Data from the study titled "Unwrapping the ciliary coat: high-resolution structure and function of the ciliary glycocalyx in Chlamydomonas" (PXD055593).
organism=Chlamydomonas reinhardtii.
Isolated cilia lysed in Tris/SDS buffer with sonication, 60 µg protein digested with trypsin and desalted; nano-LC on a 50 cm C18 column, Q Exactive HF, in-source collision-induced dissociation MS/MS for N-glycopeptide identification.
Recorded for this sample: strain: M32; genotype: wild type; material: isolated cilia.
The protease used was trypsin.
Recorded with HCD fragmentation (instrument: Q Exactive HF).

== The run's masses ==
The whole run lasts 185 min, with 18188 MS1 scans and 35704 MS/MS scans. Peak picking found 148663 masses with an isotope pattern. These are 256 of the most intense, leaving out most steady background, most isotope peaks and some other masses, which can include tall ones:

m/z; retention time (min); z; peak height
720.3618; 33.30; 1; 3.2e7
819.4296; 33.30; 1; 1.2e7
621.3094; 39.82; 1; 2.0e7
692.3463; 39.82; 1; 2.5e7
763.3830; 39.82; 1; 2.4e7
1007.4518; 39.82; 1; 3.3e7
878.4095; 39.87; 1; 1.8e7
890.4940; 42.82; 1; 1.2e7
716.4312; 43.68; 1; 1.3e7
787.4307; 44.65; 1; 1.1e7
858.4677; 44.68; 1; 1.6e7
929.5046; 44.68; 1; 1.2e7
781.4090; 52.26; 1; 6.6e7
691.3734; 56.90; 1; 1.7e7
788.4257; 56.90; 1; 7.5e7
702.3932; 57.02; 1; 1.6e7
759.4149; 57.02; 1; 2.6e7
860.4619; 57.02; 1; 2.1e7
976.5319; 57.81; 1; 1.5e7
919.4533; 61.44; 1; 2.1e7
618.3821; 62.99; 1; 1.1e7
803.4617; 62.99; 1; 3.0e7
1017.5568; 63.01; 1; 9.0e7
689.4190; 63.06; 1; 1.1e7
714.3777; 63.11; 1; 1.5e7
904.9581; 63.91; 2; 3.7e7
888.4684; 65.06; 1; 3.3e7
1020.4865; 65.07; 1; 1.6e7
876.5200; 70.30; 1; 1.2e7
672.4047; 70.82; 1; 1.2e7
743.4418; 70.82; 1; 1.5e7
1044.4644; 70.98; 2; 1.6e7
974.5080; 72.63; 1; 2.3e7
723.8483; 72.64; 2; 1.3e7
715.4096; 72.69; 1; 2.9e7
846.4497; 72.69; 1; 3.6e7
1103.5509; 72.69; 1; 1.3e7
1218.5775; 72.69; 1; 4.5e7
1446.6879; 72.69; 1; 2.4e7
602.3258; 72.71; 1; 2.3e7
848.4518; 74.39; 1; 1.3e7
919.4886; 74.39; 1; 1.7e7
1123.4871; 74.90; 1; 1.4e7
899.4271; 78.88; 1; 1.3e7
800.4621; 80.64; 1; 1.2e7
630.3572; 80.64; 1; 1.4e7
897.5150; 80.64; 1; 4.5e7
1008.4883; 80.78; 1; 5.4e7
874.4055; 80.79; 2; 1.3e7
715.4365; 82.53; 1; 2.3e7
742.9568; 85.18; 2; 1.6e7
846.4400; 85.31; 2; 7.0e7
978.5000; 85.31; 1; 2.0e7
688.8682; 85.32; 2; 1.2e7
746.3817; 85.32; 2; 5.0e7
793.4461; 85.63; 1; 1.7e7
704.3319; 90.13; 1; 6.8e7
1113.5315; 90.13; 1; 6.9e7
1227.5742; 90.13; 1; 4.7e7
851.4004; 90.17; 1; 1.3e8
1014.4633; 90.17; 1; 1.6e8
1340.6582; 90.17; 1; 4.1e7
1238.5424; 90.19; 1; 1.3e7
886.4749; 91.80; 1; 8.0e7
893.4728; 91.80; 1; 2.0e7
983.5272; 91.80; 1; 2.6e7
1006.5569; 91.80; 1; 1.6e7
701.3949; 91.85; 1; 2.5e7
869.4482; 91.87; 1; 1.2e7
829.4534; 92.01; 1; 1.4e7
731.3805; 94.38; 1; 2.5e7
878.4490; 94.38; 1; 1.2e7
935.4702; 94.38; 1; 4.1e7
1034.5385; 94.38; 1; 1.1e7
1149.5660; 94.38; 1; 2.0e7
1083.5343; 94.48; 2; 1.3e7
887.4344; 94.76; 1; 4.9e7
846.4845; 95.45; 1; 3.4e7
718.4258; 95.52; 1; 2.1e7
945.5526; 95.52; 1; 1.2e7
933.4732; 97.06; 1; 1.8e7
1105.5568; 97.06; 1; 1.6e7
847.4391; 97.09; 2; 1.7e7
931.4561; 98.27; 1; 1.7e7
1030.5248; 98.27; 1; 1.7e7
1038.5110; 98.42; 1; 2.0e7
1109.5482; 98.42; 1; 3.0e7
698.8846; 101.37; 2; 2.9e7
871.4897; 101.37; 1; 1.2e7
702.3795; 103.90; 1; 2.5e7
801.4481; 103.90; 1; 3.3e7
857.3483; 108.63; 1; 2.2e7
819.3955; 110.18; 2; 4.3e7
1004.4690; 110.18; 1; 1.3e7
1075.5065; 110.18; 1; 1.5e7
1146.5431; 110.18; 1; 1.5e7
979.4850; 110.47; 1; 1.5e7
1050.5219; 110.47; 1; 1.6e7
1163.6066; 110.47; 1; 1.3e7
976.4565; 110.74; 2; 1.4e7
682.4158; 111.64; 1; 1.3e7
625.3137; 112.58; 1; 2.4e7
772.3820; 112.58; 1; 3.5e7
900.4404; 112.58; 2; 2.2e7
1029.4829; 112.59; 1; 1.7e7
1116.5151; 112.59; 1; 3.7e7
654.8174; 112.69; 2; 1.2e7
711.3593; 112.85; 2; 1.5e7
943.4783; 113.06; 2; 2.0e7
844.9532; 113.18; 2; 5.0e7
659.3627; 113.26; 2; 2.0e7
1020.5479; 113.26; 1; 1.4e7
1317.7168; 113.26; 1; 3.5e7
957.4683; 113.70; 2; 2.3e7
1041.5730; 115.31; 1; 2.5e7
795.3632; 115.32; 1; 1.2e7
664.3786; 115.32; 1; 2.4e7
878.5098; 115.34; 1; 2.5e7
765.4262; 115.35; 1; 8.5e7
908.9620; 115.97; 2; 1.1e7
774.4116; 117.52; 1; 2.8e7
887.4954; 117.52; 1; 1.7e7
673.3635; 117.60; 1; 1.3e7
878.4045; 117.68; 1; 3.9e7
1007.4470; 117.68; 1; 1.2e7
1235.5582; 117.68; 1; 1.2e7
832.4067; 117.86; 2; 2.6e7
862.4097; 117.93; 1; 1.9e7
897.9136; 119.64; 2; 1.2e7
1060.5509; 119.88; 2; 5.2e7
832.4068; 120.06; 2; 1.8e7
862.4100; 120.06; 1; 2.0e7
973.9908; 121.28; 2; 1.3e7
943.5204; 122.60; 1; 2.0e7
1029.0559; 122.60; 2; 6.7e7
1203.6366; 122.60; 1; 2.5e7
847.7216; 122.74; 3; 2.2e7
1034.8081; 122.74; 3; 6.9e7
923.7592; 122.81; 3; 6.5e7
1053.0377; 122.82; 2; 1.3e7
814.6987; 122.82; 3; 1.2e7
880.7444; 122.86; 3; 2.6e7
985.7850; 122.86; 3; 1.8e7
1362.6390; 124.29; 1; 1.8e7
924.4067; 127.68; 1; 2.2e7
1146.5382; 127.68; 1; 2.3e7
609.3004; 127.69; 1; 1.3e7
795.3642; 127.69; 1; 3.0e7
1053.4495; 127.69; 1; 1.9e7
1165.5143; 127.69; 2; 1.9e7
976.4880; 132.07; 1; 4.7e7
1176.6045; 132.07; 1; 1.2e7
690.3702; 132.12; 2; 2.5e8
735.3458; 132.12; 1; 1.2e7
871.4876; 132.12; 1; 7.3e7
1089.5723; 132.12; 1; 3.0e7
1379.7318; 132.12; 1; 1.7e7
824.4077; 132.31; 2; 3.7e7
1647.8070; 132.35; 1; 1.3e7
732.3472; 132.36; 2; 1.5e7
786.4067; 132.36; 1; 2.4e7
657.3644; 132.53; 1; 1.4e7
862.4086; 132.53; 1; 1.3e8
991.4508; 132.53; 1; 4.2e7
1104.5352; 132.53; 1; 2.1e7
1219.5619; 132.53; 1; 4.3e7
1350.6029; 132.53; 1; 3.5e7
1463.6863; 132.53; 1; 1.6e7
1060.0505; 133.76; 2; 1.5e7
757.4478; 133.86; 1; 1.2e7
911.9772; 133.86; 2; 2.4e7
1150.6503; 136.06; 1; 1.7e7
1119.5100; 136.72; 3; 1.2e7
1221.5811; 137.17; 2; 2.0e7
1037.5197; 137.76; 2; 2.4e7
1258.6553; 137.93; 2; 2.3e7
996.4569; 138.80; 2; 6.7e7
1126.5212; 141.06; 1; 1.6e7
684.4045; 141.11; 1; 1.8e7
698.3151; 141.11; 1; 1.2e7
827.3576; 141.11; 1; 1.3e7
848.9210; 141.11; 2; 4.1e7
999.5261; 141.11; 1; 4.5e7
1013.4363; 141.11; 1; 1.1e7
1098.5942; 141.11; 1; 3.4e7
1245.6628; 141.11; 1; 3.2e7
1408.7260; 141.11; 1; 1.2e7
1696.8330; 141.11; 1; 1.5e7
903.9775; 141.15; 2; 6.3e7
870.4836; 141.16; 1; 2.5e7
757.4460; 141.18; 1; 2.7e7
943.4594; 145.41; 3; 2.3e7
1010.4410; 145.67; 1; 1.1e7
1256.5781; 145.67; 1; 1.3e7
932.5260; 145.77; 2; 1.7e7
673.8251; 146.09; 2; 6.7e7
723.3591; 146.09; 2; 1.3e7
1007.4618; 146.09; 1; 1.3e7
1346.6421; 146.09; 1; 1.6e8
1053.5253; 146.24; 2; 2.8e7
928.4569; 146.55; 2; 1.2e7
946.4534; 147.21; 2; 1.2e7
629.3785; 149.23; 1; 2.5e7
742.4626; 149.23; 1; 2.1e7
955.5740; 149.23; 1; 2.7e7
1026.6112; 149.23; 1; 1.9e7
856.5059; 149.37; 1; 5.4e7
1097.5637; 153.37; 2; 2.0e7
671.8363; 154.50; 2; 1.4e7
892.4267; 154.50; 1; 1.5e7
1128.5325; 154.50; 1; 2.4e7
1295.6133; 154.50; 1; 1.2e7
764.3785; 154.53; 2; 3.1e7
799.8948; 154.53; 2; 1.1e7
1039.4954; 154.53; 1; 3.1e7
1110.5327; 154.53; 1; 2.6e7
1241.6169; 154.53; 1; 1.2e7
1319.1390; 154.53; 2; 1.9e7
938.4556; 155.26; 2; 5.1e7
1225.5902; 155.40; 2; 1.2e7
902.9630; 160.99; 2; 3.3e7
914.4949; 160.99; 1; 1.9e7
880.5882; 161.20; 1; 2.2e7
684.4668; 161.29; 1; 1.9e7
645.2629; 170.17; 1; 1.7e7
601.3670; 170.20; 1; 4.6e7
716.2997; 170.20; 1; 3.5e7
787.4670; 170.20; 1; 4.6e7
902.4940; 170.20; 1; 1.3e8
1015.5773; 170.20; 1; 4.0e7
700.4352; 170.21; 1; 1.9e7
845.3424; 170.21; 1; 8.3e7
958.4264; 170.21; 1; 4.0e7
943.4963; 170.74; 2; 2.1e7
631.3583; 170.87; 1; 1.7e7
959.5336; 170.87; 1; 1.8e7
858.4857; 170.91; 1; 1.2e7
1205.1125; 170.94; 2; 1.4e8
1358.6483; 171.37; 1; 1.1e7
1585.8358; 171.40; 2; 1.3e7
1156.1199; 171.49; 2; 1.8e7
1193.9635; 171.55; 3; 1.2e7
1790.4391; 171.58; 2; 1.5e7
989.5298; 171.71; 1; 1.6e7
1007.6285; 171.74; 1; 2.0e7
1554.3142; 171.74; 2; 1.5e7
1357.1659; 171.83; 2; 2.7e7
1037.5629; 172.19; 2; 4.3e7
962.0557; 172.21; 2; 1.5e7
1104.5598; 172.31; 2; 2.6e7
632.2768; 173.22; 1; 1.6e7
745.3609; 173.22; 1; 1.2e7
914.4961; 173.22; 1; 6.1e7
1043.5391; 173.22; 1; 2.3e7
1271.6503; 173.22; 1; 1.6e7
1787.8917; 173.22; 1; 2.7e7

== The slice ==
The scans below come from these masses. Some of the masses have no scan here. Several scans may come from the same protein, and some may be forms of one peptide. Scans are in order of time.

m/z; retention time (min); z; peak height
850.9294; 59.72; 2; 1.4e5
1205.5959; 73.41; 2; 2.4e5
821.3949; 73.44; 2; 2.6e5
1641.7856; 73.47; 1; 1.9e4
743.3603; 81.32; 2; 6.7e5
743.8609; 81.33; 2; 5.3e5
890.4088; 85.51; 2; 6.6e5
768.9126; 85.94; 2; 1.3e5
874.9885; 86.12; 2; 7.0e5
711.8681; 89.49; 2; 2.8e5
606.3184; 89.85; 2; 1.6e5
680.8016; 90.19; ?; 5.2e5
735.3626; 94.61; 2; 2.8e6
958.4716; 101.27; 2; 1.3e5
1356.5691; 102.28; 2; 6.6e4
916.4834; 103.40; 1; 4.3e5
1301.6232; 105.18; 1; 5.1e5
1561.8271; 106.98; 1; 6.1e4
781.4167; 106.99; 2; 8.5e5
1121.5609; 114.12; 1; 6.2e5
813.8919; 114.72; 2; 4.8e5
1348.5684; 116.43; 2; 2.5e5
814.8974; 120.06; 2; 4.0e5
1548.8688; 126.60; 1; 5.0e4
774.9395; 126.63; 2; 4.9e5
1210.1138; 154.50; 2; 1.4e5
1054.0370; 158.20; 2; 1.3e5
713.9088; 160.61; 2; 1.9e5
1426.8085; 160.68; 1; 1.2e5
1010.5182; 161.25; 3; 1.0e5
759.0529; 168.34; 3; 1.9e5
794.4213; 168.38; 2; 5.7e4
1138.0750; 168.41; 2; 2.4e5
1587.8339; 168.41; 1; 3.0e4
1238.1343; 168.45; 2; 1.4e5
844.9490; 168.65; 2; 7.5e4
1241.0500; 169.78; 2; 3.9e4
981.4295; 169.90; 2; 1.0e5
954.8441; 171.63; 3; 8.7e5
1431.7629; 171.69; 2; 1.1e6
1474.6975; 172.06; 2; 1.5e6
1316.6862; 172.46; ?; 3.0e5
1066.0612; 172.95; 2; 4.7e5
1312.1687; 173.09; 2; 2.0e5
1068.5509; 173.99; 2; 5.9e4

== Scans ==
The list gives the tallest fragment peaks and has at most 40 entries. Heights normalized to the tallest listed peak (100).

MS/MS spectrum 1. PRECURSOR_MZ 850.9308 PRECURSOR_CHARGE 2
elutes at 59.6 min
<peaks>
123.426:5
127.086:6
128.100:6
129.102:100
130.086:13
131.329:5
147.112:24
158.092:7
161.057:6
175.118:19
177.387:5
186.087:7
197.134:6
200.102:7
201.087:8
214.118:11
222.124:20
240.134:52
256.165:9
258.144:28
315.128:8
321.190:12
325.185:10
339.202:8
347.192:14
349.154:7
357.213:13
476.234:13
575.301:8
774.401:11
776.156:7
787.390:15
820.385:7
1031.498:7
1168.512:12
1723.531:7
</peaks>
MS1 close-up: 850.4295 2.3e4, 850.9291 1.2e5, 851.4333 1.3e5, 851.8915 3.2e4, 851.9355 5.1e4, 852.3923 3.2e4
Interpreted peaks: y(1) = 147.112, y(3) = 347.192, y(4) = 476.234, y(5) = 575.301, y(7) = 774.401, b(2) = 258.144, b(3) = 357.213, y(1)-H2O = 129.102, y(1)-NH3 = 130.086, b(2)-H2O = 240.134, b(3)-H2O = 339.202, internal-AAA = 214.118, internal-NAE = 315.128
Shortlist:
  EKVNAENAAAQVEAEK	90%

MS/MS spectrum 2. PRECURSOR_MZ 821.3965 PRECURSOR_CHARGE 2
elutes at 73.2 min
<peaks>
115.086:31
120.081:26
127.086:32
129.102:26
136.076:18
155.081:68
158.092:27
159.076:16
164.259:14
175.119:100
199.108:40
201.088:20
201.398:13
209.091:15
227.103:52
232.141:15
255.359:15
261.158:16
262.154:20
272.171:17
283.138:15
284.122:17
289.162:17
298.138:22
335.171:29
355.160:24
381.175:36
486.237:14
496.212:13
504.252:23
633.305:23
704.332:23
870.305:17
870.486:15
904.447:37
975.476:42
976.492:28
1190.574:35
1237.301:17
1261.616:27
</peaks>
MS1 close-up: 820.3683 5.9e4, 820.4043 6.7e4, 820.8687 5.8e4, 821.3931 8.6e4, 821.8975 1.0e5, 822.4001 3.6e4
Interpreted peaks: y(1) = 175.119, y(2) = 232.141, y(3) = 289.162, y(5) = 504.252, y(7) = 704.332, y(9) = 904.447, y(10) = 975.476, y(12) = 1190.574, y(13) = 1261.616, b(2) = 155.081, b(4) = 381.175, y(1)-NH3 = 158.092, y(5)-H2O = 486.237, a(2) = 127.086, internal-AS = 159.076, internal-PE-CO = 199.108, internal-EA = 201.088, internal-PE-H2O = 209.091, internal-PE = 227.103, internal-GPE = 284.122, internal-PEA = 298.138, internal-GPEA = 355.160
Shortlist:
  PGPEASQASLAESQGGR	99%

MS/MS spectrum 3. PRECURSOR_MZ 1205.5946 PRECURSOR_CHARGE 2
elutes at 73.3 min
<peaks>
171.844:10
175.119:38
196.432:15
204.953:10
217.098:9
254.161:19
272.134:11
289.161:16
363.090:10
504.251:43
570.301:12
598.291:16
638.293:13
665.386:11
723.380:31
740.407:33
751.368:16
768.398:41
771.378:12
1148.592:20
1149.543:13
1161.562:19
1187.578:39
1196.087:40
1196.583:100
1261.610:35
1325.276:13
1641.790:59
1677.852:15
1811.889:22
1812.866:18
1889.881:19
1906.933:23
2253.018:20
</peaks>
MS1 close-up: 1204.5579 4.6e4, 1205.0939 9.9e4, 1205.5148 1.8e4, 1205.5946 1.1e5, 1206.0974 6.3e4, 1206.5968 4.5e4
Interpreted peaks: y(1) = 175.119, y(3) = 289.161, y(5) = 504.251, y(13) = 1261.610, y(17) = 1641.790, y(19) = 1811.889, b(2) = 254.161, b(5) = 598.291, b(7) = 768.398, y(3)-NH3 = 272.134, b(6)-NH3 = 638.293, b(7)-NH3 = 751.368, a(5) = 570.301, a(7) = 740.407, precursor-H2O²⁺ = 1196.087, precursor-NH3²⁺ = 1196.583
Shortlist:
  RPSQEGLPGPEASQASLAESQGGR isolated at M+1	90%

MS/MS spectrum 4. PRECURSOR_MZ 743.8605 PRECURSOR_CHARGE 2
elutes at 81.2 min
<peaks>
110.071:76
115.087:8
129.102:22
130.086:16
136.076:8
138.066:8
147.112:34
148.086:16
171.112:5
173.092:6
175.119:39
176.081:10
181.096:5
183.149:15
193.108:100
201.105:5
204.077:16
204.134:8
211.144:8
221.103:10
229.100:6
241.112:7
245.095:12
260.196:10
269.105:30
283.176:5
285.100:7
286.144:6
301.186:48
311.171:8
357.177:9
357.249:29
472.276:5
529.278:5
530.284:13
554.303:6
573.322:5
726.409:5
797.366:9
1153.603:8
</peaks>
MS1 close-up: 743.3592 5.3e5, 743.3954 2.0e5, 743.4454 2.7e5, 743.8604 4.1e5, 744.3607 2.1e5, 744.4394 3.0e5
Interpreted peaks: y(1) = 147.112, y(2) = 260.196, y(3) = 357.249, y(4) = 472.276, y(5) = 573.322, b(2) = 269.105, y(1)-H2O = 129.102, y(1)-NH3 = 130.086, y(11)-CH4SO = 1153.603, a(2) = 241.112, imm. H = 110.071
Shortlist:
  HMPM(+15.99)TEGITDPLK isolated at M+1	95%

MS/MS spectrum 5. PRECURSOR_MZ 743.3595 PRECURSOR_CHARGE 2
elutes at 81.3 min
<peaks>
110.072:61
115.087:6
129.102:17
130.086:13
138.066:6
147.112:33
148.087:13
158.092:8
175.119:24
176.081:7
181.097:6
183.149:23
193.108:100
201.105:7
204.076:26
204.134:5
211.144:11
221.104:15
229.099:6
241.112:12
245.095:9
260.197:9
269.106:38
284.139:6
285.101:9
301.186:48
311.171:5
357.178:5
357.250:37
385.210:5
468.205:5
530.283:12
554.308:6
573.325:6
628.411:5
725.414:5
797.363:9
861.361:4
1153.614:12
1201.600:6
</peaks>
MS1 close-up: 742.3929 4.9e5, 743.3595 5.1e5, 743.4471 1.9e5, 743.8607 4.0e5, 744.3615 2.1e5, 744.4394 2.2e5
Interpreted peaks: y(1) = 147.112, y(2) = 260.197, y(3) = 357.250, y(5) = 573.325, b(2) = 269.106, y(1)-H2O = 129.102, y(1)-NH3 = 130.086, y(7)-H2O = 725.414, y(11)-CH4SO = 1153.614, a(2) = 241.112, imm. H = 110.072
Shortlist:
  HMPM(+15.99)TEGITDPLK	75%
  HM(+15.99)PMTEGITDPLK	15%

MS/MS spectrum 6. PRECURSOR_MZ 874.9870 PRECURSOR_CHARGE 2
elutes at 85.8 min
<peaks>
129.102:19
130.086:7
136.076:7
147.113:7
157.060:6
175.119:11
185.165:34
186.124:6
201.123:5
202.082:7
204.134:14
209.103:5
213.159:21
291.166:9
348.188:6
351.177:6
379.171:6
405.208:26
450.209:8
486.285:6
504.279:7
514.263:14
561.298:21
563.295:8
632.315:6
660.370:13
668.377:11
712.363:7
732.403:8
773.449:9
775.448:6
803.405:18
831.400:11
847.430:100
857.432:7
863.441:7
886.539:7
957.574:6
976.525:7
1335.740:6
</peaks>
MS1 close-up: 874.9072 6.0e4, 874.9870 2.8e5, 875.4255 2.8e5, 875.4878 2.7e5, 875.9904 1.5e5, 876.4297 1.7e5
Interpreted peaks: y(1) = 147.113, y(2) = 204.134, y(3) = 291.166, y(4) = 348.188, y(5) = 405.208, y(6) = 504.279, y(7) = 561.298, y(8) = 660.370, y(9) = 773.449, y(10) = 886.539, y(11) = 957.574, y(15) = 1335.740, y(15)²⁺ = 668.377, b(2) = 213.159, b(9) = 863.441, b(10) = 976.525, y(1)-H2O = 129.102, y(1)-NH3 = 130.086, y(2)-H2O = 186.124, a(2) = 185.165, internal-SN = 202.082, internal-HA = 209.103, internal-PSGH = 379.171, internal-PSGHA = 450.209, internal-PSGHAL = 563.295
Shortlist:
  IVSNPSGHALLVGVGGSGK	99%

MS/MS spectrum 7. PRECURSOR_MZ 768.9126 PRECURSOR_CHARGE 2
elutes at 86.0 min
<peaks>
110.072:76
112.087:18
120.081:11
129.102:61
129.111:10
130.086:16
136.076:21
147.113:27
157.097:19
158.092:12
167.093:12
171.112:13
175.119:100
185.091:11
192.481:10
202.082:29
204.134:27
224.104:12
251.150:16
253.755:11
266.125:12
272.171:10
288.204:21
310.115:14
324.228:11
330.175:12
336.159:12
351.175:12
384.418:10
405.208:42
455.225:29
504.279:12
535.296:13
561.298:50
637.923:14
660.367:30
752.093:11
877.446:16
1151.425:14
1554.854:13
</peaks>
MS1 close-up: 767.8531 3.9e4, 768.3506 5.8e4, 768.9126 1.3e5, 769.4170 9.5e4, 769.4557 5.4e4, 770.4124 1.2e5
Against scan 6, this peptide measures about 212.15 Da lighter. Recurring here: scan 6's y(1), y(2), y(5), y(6), y(7) and y(8).
Interpreted peaks: y(1) = 147.113, y(2) = 204.134, y(5) = 405.208, y(6) = 504.279, y(7) = 561.298, y(8) = 660.367, b(2) = 202.082, b(9) = 877.446, y(1)-H2O = 129.102, y(1)-NH3 = 130.086, y(4)-H2O = 330.175, internal-GHA = 266.125, imm. H = 110.072
Shortlist:
  SNPSGHALLVGVGGSGK	90%

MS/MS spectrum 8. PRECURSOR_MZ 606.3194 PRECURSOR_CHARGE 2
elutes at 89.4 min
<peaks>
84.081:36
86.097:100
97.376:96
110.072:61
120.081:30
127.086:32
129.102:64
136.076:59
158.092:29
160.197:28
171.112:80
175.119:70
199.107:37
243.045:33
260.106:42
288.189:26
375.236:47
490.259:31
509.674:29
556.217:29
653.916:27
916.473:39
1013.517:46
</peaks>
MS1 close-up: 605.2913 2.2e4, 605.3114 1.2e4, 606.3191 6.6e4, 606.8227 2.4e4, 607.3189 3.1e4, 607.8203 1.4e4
Interpreted peaks: y(1) = 175.119, y(3) = 375.236, y(4) = 490.259, y(8) = 916.473, y(9) = 1013.517, b(2) = 199.107, y(1)-NH3 = 158.092, a(2) = 171.112, imm. L/I = 86.097
Shortlist:
  TPPPITDDLSR	99%

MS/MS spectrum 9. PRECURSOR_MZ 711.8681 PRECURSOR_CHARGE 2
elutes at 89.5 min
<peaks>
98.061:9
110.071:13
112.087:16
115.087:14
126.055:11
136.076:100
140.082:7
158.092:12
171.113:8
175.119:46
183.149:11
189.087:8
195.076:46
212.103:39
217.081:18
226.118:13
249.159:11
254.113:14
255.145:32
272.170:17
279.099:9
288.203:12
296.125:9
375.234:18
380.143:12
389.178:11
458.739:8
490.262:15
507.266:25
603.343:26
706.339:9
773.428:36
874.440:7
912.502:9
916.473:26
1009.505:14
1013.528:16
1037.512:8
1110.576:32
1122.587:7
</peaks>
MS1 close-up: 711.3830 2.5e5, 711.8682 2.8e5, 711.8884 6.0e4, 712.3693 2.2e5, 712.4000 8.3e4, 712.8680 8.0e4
Relative to scan 8, the neutral mass is about 211.10 Da heavier. The peaks in common include that scan's y(1), y(3), y(4), y(8) and y(9).
Interpreted peaks: y(1) = 175.119, y(3) = 375.234, y(4) = 490.262, y(6) = 706.339, y(8) = 916.473, y(8)²⁺ = 458.739, y(9) = 1013.528, y(10) = 1110.576, b(2) = 212.103, y(1)-NH3 = 158.092, b(2)-NH3 = 195.076, b(3)-NH3 = 296.125, imm. R-NH3 = 112.087
Shortlist:
  NPTPPPITDDLSR	98%

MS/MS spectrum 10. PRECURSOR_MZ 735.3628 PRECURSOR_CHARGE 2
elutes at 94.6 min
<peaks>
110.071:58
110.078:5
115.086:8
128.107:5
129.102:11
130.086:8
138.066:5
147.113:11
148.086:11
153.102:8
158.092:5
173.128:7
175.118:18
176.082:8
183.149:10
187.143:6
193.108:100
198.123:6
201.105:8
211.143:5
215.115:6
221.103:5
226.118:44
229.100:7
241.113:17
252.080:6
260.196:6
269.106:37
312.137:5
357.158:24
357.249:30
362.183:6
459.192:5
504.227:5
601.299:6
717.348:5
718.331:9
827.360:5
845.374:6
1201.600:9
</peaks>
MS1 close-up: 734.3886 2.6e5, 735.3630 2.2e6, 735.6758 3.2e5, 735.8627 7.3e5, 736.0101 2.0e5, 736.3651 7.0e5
Interpreted peaks: y(1) = 147.113, y(2) = 260.196, y(3) = 357.249, y(11) = 1201.600, y(11)²⁺ = 601.299, b(2) = 269.106, y(1)-H2O = 129.102, y(1)-NH3 = 130.086, a(2) = 241.113, internal-PMTE = 459.192, imm. H = 110.071
Shortlist:
  HMPMTEGITDPLK	90%

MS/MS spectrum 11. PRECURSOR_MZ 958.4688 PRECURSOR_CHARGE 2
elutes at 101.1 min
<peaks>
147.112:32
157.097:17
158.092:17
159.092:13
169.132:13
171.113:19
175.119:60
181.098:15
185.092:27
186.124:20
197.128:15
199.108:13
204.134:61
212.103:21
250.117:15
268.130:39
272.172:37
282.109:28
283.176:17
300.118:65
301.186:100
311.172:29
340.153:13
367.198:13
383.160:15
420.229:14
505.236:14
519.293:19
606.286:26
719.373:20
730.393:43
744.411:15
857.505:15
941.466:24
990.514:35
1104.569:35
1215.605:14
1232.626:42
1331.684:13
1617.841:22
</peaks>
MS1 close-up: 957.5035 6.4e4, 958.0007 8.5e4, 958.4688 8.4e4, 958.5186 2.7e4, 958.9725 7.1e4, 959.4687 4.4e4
Interpreted peaks: y(1) = 175.119, y(4) = 505.236, y(5) = 606.286, y(6) = 719.373, y(9) = 990.514, y(10) = 1104.569, y(11) = 1232.626, y(12) = 1331.684, b(2) = 185.092, b(3) = 300.118, y(1)-NH3 = 158.092, y(11)-NH3 = 1215.605, b(3)-H2O = 282.109, a(2) = 157.097
Shortlist:
  PSDPTSVQNGTILTNSER	99%

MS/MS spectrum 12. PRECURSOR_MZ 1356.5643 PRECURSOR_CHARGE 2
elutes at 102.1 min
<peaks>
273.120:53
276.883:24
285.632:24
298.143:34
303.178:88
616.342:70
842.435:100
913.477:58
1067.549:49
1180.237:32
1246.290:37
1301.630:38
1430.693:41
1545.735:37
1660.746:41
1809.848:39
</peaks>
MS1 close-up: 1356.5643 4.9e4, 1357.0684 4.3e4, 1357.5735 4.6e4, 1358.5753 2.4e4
Interpreted peaks: y(2) = 303.178, y(5) = 616.342, y(7) = 842.435, y(8) = 913.477, b(3) = 273.120, y(10)-CH4SO = 1067.549, y(13)-CH4SO = 1430.693, y(15)-CH4SO = 1660.746, internal-APE = 298.143
Shortlist:
  GSQVGDAEDEDDESFAM(+15.99)APEALEQR	60%

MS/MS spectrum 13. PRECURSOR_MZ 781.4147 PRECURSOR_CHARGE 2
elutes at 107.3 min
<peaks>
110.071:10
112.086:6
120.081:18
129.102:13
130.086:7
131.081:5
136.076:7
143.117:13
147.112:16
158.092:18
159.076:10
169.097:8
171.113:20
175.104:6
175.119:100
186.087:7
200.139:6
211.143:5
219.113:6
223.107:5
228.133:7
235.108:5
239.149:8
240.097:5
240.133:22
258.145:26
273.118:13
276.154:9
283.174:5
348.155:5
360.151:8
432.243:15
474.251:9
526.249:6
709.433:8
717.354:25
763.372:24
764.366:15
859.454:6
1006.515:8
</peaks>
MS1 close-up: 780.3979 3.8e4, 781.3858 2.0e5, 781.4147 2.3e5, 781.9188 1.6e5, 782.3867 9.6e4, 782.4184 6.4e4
Interpreted peaks: y(1) = 147.112, y(2) = 276.154, y(4) = 432.243, y(8) = 859.454, y(9) = 1006.515, b(2) = 171.113, b(3) = 258.145, y(1)-H2O = 129.102, y(1)-NH3 = 130.086, b(3)-H2O = 240.133, a(2) = 143.117, internal-SAN = 273.118, internal-FAE = 348.155, imm. F = 120.081
Shortlist:
  VASANIFAEQVGVEK	99%

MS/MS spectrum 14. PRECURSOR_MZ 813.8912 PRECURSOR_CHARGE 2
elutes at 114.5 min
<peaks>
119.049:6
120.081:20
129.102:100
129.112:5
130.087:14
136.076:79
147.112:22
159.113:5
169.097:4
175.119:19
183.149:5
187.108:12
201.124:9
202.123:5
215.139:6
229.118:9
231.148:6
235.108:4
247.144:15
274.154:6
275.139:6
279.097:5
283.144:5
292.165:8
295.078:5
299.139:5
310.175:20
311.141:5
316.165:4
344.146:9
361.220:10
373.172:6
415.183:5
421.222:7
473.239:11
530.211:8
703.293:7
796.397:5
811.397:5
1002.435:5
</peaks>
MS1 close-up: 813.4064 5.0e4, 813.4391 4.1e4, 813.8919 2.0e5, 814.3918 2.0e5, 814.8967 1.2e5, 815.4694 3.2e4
Interpreted peaks: y(1) = 147.112, y(2) = 310.175, y(3) = 473.239, y(5) = 703.293, y(8) = 1002.435, b(2) = 292.165, b(7) = 811.397, y(1)-H2O = 129.102, y(1)-NH3 = 130.087, b(2)-H2O = 274.154, b(2)-NH3 = 275.139, b(3)-H2O = 421.222, internal-SV-CO = 159.113, internal-SV-H2O = 169.097, internal-SV = 187.108, internal-DI-CO = 201.124, internal-DI = 229.118, internal-FS = 235.108, internal-DY = 279.097, internal-YF-CO = 283.144, internal-YF = 311.141, internal-DID = 344.146, internal-SVAD = 373.172, internal-ADID = 415.183, imm. F = 120.081, imm. Y = 136.076
Shortlist:
  KYFSVADIDDYYK	99%

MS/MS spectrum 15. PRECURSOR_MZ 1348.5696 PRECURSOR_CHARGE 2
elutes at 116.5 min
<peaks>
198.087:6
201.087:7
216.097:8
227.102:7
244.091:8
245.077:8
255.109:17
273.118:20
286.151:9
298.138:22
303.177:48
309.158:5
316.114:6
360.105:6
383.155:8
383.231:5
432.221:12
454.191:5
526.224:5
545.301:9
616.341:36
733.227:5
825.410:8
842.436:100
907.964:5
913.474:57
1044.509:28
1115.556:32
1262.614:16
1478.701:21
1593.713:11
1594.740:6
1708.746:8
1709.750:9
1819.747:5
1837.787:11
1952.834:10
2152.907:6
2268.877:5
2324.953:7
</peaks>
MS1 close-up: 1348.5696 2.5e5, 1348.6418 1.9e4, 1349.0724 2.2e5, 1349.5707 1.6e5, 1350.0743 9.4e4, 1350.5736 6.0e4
Interpreted peaks: y(2) = 303.177, y(3) = 432.221, y(4) = 545.301, y(5) = 616.341, y(7) = 842.436, y(8) = 913.474, y(9) = 1044.509, y(10) = 1115.556, y(11) = 1262.614, y(13) = 1478.701, y(14) = 1593.713, y(15) = 1708.746, y(16) = 1837.787, y(17) = 1952.834, y(19) = 2152.907, y(21) = 2324.953, b(3) = 273.118, y(2)-NH3 = 286.151, y(7)-NH3 = 825.410, y(16)-H2O = 1819.747, b(3)-H2O = 255.109, b(6)-H2O = 526.224, internal-SQ-H2O = 198.087, internal-AE = 201.087, internal-SQ = 216.097, internal-PE = 227.102, internal-GDA = 244.091, internal-ED = 245.077, internal-APE = 298.138, internal-DAE = 316.114, internal-DED = 360.105, y(15) M+1 = 1709.750
Shortlist:
  GSQVGDAEDEDDESFAMAPEALEQR	99%

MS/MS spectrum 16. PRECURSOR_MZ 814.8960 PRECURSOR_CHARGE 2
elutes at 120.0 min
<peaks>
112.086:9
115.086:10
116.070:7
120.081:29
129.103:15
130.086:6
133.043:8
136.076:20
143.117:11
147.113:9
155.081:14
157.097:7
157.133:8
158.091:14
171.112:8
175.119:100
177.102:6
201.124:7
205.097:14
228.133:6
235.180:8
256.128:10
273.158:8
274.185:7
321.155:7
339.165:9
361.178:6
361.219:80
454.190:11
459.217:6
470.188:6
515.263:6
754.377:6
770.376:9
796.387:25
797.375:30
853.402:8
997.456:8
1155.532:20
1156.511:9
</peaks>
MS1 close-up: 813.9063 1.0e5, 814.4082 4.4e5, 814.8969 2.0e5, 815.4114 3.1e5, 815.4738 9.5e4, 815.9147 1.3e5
Interpreted peaks: y(1) = 175.119, y(7) = 796.387, y(8) = 853.402, y(10) = 997.456, y(12) = 1155.532, b(2) = 205.097, y(1)-NH3 = 158.091, a(2) = 177.102, internal-GIG = 228.133, imm. R-NH3 = 112.086, imm. F = 120.081, imm. C(cam) = 133.043
Shortlist:
  FGVGIGTGSGSGLGFC(+57.02)R	90%

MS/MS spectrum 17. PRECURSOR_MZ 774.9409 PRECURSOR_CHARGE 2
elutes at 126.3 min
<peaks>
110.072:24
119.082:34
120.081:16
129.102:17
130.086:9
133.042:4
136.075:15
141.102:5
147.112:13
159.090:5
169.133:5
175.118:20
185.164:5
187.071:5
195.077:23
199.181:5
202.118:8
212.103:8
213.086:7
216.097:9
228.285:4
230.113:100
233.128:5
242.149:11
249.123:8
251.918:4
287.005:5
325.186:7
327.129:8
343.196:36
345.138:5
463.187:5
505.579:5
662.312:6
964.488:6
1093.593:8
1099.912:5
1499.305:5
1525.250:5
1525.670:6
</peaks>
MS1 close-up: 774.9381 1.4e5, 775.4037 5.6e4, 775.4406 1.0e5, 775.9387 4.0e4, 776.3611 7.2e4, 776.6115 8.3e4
Interpreted peaks: y(1) = 147.112, y(9) = 1093.593, b(2) = 230.113, b(3) = 343.196, y(1)-H2O = 129.102, y(1)-NH3 = 130.086, b(2)-H2O = 212.103, b(2)-NH3 = 213.086, b(3)-H2O = 325.186, a(2) = 202.118, internal-NT = 216.097, internal-QL = 242.149, internal-FT = 249.123, internal-NTE-H2O = 327.129, internal-NTE = 345.138, imm. F = 120.081
Shortlist:
  TQLIIQNTEFTIK	90%

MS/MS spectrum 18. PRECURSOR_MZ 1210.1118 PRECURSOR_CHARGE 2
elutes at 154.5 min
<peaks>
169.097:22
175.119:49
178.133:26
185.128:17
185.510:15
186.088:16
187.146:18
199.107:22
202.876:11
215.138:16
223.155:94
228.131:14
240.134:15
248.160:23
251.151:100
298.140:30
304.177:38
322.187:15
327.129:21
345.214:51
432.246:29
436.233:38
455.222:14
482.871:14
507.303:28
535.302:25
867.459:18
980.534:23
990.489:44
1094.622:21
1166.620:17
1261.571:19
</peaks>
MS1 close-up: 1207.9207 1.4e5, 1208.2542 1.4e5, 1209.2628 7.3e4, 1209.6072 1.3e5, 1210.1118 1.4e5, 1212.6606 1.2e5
Interpreted peaks: y(2) = 248.160, y(3) = 345.214, y(4) = 432.246, y(9) = 990.489, b(2) = 251.151, b(3) = 322.187, b(4) = 436.233, b(5) = 535.302, b(8) = 867.459, b(9) = 980.534, b(3)-H2O = 304.177, a(2) = 223.155, a(5) = 507.303, internal-LA = 185.128, internal-AN = 186.088, internal-TP = 199.107, internal-PEA = 298.140
Shortlist:
  HLANVFQGLLM(+15.99)STPEAFNSPTK isolated at M+1	90%

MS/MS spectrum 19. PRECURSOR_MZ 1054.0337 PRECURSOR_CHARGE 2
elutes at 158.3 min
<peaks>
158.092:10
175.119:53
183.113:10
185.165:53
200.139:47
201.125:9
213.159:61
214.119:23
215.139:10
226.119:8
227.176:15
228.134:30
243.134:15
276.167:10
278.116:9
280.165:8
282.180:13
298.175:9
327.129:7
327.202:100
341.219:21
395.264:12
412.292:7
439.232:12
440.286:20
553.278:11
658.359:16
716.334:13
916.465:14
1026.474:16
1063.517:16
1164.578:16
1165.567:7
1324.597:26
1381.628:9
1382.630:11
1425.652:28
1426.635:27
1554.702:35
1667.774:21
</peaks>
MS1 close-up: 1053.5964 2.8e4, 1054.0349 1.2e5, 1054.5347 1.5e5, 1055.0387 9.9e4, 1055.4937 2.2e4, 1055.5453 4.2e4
Interpreted peaks: y(1) = 175.119, y(2) = 276.167, y(3) = 439.232, y(4) = 553.278, y(5) = 716.334, y(7) = 916.465, y(8) = 1063.517, y(9) = 1164.578, y(10) = 1324.597, y(11) = 1425.652, y(12) = 1554.702, y(13) = 1667.774, b(2) = 213.159, b(3) = 327.202, b(4) = 440.286, y(1)-NH3 = 158.092, a(2) = 185.165, a(4) = 412.292, internal-TV-H2O = 183.113, internal-NL-CO = 200.139, internal-TV = 201.125, internal-VN = 214.119, internal-LE-CO = 215.139, internal-LL = 227.176, internal-NL = 228.134, internal-LE = 243.134, internal-YN = 278.116, internal-NLL = 341.219
Shortlist:
  LVNLLETC(+57.02)TFTVYNYTR	99%

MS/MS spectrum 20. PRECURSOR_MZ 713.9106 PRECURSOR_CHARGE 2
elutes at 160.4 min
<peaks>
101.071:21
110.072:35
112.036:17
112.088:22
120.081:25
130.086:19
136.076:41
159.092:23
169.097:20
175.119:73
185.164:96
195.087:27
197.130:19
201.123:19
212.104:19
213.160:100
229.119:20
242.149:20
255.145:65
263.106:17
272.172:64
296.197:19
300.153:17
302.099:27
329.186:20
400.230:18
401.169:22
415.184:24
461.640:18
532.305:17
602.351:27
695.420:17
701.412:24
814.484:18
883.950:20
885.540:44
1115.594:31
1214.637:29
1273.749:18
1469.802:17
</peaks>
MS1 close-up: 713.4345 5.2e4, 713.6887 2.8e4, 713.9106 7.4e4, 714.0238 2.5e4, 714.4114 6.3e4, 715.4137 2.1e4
Interpreted peaks: y(1) = 175.119, y(5) = 602.351, y(6) = 701.412, y(7) = 814.484, y(8) = 885.540, y(10) = 1115.594, y(11) = 1214.637, b(2) = 213.160, a(2) = 185.164, internal-DAL = 300.153, internal-DDA = 302.099, internal-VDDA = 401.169, internal-DDAL = 415.184, imm. R-NH3 = 112.088, imm. W = 159.092
Shortlist:
  VLVDDALVAGWIR	99%

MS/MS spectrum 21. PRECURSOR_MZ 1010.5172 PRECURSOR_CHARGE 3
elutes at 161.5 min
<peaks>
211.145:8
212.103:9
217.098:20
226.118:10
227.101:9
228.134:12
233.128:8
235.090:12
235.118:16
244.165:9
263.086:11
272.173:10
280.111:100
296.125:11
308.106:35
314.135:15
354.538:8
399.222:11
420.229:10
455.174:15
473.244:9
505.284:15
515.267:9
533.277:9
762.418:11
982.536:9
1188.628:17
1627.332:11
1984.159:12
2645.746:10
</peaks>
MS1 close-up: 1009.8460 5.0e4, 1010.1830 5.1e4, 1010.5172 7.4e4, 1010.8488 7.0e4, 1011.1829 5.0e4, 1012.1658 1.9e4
Interpreted peaks: y(3) = 420.229, y(6) = 762.418, y(10) = 1188.628, b(2) = 308.106, b(3) = 455.174, a(2) = 280.111, internal-PI = 211.145, internal-GAP = 226.118, internal-EP = 227.101, internal-IN = 228.134, internal-PH = 235.118, internal-PES-H2O = 296.125, internal-PES = 314.135
Shortlist:
  C(+57.02)FFSAEPINGAPHANIIPESILQTC(+57.02)IK isolated at M+2	45%
  C(+57.02)FFSAEPIN(+0.98)GAPHANIIPESILQTC(+57.02)IK isolated at M+1	10%

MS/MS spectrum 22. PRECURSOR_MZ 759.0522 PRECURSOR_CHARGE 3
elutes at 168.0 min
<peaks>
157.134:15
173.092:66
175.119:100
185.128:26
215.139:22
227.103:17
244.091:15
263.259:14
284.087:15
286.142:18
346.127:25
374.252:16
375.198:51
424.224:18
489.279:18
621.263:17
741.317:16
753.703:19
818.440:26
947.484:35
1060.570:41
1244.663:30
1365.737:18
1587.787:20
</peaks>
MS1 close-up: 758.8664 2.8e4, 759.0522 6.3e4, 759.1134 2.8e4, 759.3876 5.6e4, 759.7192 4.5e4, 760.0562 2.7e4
Interpreted peaks: y(1) = 175.119, y(3) = 374.252, y(4) = 489.279, y(7) = 818.440, y(8) = 947.484, y(9) = 1060.570, y(11) = 1244.663, b(2) = 173.092, internal-AL-CO = 157.134, internal-AL = 185.128, internal-IT = 215.139, internal-GDI = 286.142, internal-TED = 346.127
Shortlist:
  TAEGDITEDVALIESLEDAKR	90%

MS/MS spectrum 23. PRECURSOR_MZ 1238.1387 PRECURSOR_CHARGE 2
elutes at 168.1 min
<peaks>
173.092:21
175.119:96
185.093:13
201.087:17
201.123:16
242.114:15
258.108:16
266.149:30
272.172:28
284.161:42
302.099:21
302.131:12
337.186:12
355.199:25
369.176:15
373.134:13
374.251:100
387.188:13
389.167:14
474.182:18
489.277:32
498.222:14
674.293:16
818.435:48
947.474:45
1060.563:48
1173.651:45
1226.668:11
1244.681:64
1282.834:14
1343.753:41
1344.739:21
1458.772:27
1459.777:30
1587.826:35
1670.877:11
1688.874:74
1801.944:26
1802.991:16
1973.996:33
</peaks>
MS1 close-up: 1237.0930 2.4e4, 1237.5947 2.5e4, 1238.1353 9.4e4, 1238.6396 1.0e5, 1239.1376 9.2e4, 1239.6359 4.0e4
Compared with scan 22, the neutral mass is about 200.13 Da heavier. Shared peaks include that scan's y(1), y(3), y(4), y(7), y(8), y(9) and y(11).
Interpreted peaks: y(1) = 175.119, y(3) = 374.251, y(4) = 489.277, y(7) = 818.435, y(8) = 947.474, y(9) = 1060.563, y(10) = 1173.651, y(11) = 1244.681, y(12) = 1343.753, y(13) = 1458.772, y(14) = 1587.826, y(15) = 1688.874, y(16) = 1801.944, y(18) = 1973.996, b(2) = 201.123, b(7) = 674.293, y(11)-H2O = 1226.668, b(3)-H2O = 284.161, b(4)-H2O = 355.199, internal-TA = 173.092, internal-AE = 201.087, internal-AEG = 258.108, internal-EGD = 302.099, internal-AEGD = 373.134, internal-GDIT = 387.188, internal-STAE = 389.167, y(13) M+1 = 1459.777
Shortlist:
  LSTAEGDITEDVALIESLEDAKR	99%

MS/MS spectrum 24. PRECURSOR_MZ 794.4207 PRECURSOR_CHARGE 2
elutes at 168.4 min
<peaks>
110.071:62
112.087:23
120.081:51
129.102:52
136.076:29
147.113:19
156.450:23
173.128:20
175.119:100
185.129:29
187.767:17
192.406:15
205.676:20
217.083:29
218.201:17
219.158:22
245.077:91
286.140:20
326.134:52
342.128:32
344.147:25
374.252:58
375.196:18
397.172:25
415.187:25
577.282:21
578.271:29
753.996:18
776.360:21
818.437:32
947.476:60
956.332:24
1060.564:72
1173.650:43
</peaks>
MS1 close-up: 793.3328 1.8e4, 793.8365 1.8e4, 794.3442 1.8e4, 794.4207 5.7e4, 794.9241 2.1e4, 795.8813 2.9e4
Against scan 22, the neutral mass is about 687.31 Da lighter. The peaks in common include scan 22's y(1), y(3), y(7), y(8) and y(9).
Interpreted peaks: y(1) = 175.119, y(3) = 374.252, y(7) = 818.437, y(8) = 947.476, y(9) = 1060.564, y(10) = 1173.650, b(2) = 245.077, b(3) = 344.147, b(4) = 415.187, b(3)-H2O = 326.134, b(4)-H2O = 397.172, a(2) = 217.083, internal-AL = 185.129, internal-DVA = 286.140, imm. R-NH3 = 112.087
Shortlist:
  EDVALIESLEDAKR	99%

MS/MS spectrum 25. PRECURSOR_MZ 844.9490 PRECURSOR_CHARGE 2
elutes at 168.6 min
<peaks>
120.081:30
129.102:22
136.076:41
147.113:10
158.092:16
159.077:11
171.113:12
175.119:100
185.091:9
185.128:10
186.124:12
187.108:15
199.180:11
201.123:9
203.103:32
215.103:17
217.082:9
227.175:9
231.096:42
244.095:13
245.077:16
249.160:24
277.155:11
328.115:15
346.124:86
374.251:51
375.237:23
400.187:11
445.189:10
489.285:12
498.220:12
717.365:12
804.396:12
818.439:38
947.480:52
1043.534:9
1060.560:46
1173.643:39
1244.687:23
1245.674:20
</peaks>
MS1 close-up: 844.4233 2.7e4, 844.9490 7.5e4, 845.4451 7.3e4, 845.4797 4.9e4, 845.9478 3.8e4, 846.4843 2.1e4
Compared with scan 24, this peptide measures about 101.06 Da heavier. Shared peaks include scan 24's y(1), y(3), y(7), y(8), y(9) and y(10).
Interpreted peaks: y(1) = 175.119, y(3) = 374.251, y(4) = 489.285, y(7) = 818.439, y(8) = 947.480, y(9) = 1060.560, y(10) = 1173.643, y(11) = 1244.687, b(2) = 231.096, b(3) = 346.124, b(4) = 445.189, y(1)-NH3 = 158.092, y(9)-NH3 = 1043.534, b(3)-H2O = 328.115, b(5)-H2O = 498.220, a(2) = 203.103, internal-VA = 171.113, internal-AL = 185.128, internal-DV-CO = 187.108, internal-LI-CO = 199.180, internal-SL = 201.123, internal-DV = 215.103, internal-ES = 217.082, internal-LI = 227.175, internal-ED = 245.077
Shortlist:
  TEDVALIESLEDAKR	99%

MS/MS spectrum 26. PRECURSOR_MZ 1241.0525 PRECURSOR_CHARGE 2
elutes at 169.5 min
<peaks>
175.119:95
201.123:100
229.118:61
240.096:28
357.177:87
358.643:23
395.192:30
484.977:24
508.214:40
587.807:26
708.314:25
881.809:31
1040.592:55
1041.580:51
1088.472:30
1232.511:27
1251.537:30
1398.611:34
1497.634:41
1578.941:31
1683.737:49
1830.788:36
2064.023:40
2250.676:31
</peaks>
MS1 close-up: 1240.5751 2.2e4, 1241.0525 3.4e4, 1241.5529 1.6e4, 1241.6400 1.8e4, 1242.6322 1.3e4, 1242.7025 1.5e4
Interpreted peaks: y(1) = 175.119, y(4) = 508.214, y(10) = 1088.472, y(11) = 1251.537, y(12) = 1398.611, y(15) = 1683.737, y(16) = 1830.788, b(2) = 229.118, b(3) = 357.177, a(2) = 201.123, precursor-NH3²⁺ = 1232.511
Shortlist:
  DLQYMFGEVFYGGHITDSMDR	90%

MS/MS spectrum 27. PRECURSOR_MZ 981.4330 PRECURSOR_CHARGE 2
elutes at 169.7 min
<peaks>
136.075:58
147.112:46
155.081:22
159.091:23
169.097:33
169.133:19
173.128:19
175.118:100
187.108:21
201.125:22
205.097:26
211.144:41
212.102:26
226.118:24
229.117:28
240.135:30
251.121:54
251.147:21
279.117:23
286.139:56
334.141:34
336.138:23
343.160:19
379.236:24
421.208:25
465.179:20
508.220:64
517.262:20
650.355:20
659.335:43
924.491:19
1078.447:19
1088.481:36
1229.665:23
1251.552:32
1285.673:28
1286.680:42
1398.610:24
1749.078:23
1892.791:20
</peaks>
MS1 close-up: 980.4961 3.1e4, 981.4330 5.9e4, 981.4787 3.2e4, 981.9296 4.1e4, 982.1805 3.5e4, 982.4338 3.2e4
Compared with scan 26, the neutral mass is about 519.24 Da lighter. Shared peaks include scan 26's y(1), y(4), y(10), y(11) and y(12).
Interpreted peaks: y(1) = 175.118, y(4) = 508.220, y(10) = 1088.481, y(11) = 1251.552, y(12) = 1398.610, b(2) = 279.117, b(3) = 336.138, b(4) = 465.179, a(2) = 251.121, internal-GEV = 286.139, internal-FGE = 334.141, imm. Y = 136.075
Shortlist:
  MFGEVFYGGHITDSMDR	99%

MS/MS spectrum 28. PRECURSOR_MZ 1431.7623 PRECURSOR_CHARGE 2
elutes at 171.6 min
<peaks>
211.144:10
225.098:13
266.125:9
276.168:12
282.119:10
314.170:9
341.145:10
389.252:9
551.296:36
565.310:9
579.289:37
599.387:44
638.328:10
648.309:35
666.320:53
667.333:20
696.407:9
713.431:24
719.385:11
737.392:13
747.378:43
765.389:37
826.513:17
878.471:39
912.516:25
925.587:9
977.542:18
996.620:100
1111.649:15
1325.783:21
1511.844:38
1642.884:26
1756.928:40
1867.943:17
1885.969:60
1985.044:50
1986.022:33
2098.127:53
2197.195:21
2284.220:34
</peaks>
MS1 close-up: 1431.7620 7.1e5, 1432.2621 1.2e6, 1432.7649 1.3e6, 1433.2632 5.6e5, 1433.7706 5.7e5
Interpreted peaks: y(2) = 276.168, y(3) = 389.252, y(5) = 599.387, y(6) = 713.431, y(7) = 826.513, y(8) = 925.587, y(9) = 996.620, y(10) = 1111.649, y(12) = 1325.783, y(14) = 1511.844, y(15) = 1642.884, y(16) = 1756.928, y(17) = 1885.969, y(18) = 1985.044, y(19) = 2098.127, y(20) = 2197.195, y(21) = 2284.220, b(3) = 314.170, b(6) = 579.289, b(7) = 666.320, b(8) = 765.389, b(9) = 878.471, b(10) = 977.542, y(6)-NH3 = 696.407, y(17)-H2O = 1867.943, b(7)-H2O = 648.309, b(8)-H2O = 747.378, b(13)-H2O²⁺ = 667.333, a(6) = 551.296, a(7) = 638.328, a(8) = 737.392, internal-PI = 211.144, internal-HS = 225.098, internal-AGH = 266.125, internal-GHS = 282.119
Shortlist:
  AIEAGHSVLVENMGETIDAVLNPIITR	99%

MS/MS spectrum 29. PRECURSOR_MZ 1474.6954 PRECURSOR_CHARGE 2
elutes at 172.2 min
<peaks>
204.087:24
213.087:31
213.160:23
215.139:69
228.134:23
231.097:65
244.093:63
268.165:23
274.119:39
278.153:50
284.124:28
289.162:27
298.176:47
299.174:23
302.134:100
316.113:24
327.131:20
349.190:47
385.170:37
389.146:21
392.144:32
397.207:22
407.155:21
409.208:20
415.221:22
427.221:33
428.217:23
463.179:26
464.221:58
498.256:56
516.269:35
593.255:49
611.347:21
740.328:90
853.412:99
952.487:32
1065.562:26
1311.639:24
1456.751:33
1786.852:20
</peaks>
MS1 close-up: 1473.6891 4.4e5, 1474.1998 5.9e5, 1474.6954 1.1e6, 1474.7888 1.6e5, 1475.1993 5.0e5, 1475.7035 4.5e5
Interpreted peaks: y(2) = 278.153, y(3) = 349.190, y(4) = 464.221, y(5) = 593.255, y(6) = 740.328, y(7) = 853.412, y(8) = 952.487, y(9) = 1065.562, y(11) = 1311.639, b(2) = 215.139, b(5) = 516.269, b(3)-H2O = 298.176, b(4)-H2O = 427.221, b(5)-H2O = 498.256, b(6)-H2O = 611.347, internal-TE-H2O = 213.087, internal-LV = 213.160, internal-LN = 228.134, internal-TE = 231.097, internal-NE = 244.093, internal-AAM = 274.119, internal-TEA-H2O = 284.124, internal-TEA = 302.134, internal-EDA = 316.113, internal-AAMD = 389.146, internal-FED = 392.144, internal-NEY = 407.155, internal-LTEA = 415.221, internal-EALN = 428.217, internal-FEDA = 463.179
Shortlist:
  TLTEALNEYNETNAAMDLVLFEDAMK isolated at M+2	45%
  TLTEALNEYN(+0.98)ETNAAMDLVLFEDAMK isolated at M+1	20%
  TLTEALNEYNETN(+0.98)AAMDLVLFEDAMK isolated at M+1	15%
  TLTEALN(+0.98)EYNETNAAMDLVLFEDAMK isolated at M+1	10%

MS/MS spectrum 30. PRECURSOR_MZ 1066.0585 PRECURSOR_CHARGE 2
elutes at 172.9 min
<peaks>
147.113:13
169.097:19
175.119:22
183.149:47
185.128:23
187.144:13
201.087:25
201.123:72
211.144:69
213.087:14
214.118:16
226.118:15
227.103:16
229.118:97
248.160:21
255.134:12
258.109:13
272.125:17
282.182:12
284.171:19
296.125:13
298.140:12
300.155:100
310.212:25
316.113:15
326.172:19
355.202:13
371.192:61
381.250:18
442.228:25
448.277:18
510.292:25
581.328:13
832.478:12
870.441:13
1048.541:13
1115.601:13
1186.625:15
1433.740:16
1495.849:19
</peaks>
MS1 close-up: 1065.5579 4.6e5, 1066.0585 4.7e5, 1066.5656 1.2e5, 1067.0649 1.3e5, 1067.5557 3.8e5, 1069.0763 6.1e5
Interpreted peaks: y(1) = 147.113, y(2) = 248.160, y(4) = 448.277, y(8) = 832.478, b(2) = 229.118, b(3) = 300.155, b(4) = 371.192, b(5) = 442.228, y(11)-CH4SO = 1115.601, y(12)-CH4SO = 1186.625, a(2) = 201.123, internal-PL-CO = 183.149, internal-LA = 185.128, internal-AE = 201.087, internal-PL = 211.144, internal-AAA = 214.118, internal-EP = 227.103, internal-AAE = 272.125, internal-AEP = 298.140, internal-PLV = 310.212, internal-PLVA = 381.250, internal-PLVAE = 510.292, internal-PLVAEA = 581.328
Shortlist:
  DLAAAEPLVAEAM(+15.99)AALETVTK isolated at M+1	90%

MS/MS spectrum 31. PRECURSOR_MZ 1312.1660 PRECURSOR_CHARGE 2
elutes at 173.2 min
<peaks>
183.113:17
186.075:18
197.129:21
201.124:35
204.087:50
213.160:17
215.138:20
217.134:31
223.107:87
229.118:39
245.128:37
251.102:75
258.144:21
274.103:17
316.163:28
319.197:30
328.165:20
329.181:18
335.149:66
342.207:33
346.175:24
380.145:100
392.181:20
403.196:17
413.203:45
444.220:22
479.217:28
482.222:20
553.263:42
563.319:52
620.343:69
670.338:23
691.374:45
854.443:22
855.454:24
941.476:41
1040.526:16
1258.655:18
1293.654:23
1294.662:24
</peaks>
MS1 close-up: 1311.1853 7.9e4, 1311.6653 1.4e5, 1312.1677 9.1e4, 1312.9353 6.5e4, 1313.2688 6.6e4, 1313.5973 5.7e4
Interpreted peaks: y(3) = 319.197, y(5) = 563.319, y(6) = 620.343, y(7) = 691.374, y(8) = 854.443, y(9) = 941.476, y(10) = 1040.526, y(12) = 1258.655, b(2) = 251.102, b(3) = 380.145, b(4) = 479.217, b(12) = 1293.654, y(2)-NH3 = 201.124, a(2) = 223.107, internal-LT-H2O = 197.129, internal-VL = 213.160, internal-LT = 215.138, internal-PF-CO = 217.134, internal-EV = 229.118, internal-PF = 245.128, internal-TGD = 274.103, internal-PFT-H2O = 328.165, internal-PFT = 346.175, internal-YEV = 392.181, internal-GPFT = 403.196, b(12) M+1 = 1294.662
Shortlist:
  SYEVLTGDMLLAAAFVSYAGPFTAK isolated at M+1	99%

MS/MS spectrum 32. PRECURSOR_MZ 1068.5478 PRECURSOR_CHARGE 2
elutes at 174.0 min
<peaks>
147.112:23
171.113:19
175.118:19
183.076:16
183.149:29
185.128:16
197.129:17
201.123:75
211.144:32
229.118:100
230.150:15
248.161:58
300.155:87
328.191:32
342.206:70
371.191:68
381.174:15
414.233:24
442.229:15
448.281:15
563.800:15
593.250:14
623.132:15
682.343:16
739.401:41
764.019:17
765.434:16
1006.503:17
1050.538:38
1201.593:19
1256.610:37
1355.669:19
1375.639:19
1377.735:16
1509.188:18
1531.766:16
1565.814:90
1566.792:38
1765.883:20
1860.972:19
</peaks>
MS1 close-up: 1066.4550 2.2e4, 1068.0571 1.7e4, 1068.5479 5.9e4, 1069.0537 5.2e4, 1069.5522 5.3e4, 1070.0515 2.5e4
Interpreted peaks: y(1) = 147.112, y(2) = 248.161, y(4) = 448.281, y(12) = 1256.610, y(13) = 1355.669, y(15) = 1565.814, y(17) = 1765.883, b(2) = 229.118, b(3) = 300.155, b(4) = 371.191, b(5) = 442.229, b(14) = 1375.639, y(2)-H2O = 230.150, a(2) = 201.123, a(5) = 414.233, internal-VA = 171.113, internal-PL-CO = 183.149, internal-LA = 185.128, internal-PL = 211.144
Shortlist:
  DLAAAEPLVAEAMAALETVTK and a sodium ion in place of a proton (+21.982 Da), position not fixed by the fragments	90%

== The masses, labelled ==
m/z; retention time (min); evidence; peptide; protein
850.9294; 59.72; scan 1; EKVNAENAAAQVEAEK; ODA11
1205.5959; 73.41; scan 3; RPSQEGLPGPEASQASLAESQGGR isolated at M+1; ODA11
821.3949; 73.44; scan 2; PGPEASQASLAESQGGR; ODA11
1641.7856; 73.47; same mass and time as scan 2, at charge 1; PGPEASQASLAESQGGR; ODA11
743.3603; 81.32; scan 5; HMPM(+15.99)TEGITDPLK (site uncertain); ODA11
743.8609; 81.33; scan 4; HMPM(+15.99)TEGITDPLK isolated at M+1; ODA11
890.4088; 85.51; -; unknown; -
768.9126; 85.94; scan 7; SNPSGHALLVGVGGSGK; ODA11
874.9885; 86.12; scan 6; IVSNPSGHALLVGVGGSGK; ODA11
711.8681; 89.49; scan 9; NPTPPPITDDLSR; ODA11
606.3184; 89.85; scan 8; TPPPITDDLSR; ODA11
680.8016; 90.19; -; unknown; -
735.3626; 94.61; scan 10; HMPMTEGITDPLK; ODA11
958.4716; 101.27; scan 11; PSDPTSVQNGTILTNSER; ODA11
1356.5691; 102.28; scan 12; GSQVGDAEDEDDESFAM(+15.99)APEALEQR (uncertain); ODA11, if the peptide is right
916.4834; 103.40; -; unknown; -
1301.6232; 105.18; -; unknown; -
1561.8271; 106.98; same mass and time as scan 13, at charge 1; VASANIFAEQVGVEK; ODA11
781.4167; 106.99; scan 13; VASANIFAEQVGVEK; ODA11
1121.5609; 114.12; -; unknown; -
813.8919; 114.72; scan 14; KYFSVADIDDYYK; ODA11
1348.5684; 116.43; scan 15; GSQVGDAEDEDDESFAMAPEALEQR; ODA11
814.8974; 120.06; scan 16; FGVGIGTGSGSGLGFC(+57.02)R; ODA11
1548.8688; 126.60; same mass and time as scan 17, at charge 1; TQLIIQNTEFTIK; ODA11
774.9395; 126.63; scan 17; TQLIIQNTEFTIK; ODA11
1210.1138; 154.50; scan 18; HLANVFQGLLM(+15.99)STPEAFNSPTK isolated at M+1; ODA11
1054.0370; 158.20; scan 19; LVNLLETC(+57.02)TFTVYNYTR; ODA11
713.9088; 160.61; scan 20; VLVDDALVAGWIR; ODA11
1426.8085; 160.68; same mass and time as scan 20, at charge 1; VLVDDALVAGWIR; ODA11
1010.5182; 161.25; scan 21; C(+57.02)FFSAEPINGAPHANIIPESILQTC(+57.02)IK isolated at M+2 (only a guess); ODA11, if the peptide is right
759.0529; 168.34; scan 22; TAEGDITEDVALIESLEDAKR; ODA11
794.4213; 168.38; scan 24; EDVALIESLEDAKR; ODA11
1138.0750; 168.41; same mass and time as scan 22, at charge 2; TAEGDITEDVALIESLEDAKR; ODA11
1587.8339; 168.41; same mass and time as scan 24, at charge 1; EDVALIESLEDAKR; ODA11
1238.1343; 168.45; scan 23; LSTAEGDITEDVALIESLEDAKR; ODA11
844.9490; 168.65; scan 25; TEDVALIESLEDAKR; ODA11
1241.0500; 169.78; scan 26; DLQYMFGEVFYGGHITDSMDR; ODA11
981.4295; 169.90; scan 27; MFGEVFYGGHITDSMDR; ODA11
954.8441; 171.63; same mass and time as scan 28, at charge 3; AIEAGHSVLVENMGETIDAVLNPIITR; ODA11
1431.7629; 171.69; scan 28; AIEAGHSVLVENMGETIDAVLNPIITR; ODA11
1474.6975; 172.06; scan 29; TLTEALNEYNETNAAMDLVLFEDAMK isolated at M+2 (uncertain); ODA11
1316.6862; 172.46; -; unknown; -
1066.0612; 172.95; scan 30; DLAAAEPLVAEAM(+15.99)AALETVTK isolated at M+1; ODA11
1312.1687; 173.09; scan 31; SYEVLTGDMLLAAAFVSYAGPFTAK isolated at M+1; ODA11
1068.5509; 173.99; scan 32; DLAAAEPLVAEAMAALETVTK plus a sodium ion in place of a proton (+21.982 Da), site not determined; ODA11

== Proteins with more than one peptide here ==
- Scans 1, 2, 3, 4, 5, 6, 7, 8, 9, 10, 11, 13, 14, 15, 16, 17, 18, 19, 20, 22, 23, 24, 25, 26, 27, 28, 29, 30, 31 and 32: 27 peptides of Dynein alpha chain, flagellar outer arm (ODA11, Q39610). These scans cover residues 2570-2591, 2627-2639, 2672-2697, 2705-2723, 2993-3023, 3041-3061, 3265-3289, 3306-3331, 3335-3352, 3393-3419, 3497-3509, 3521-3543, 3651-3716, 3756-3768, 4048-4064 and 4094-4114 of its 4499 residues. Scans 12 and 21 may belong here too.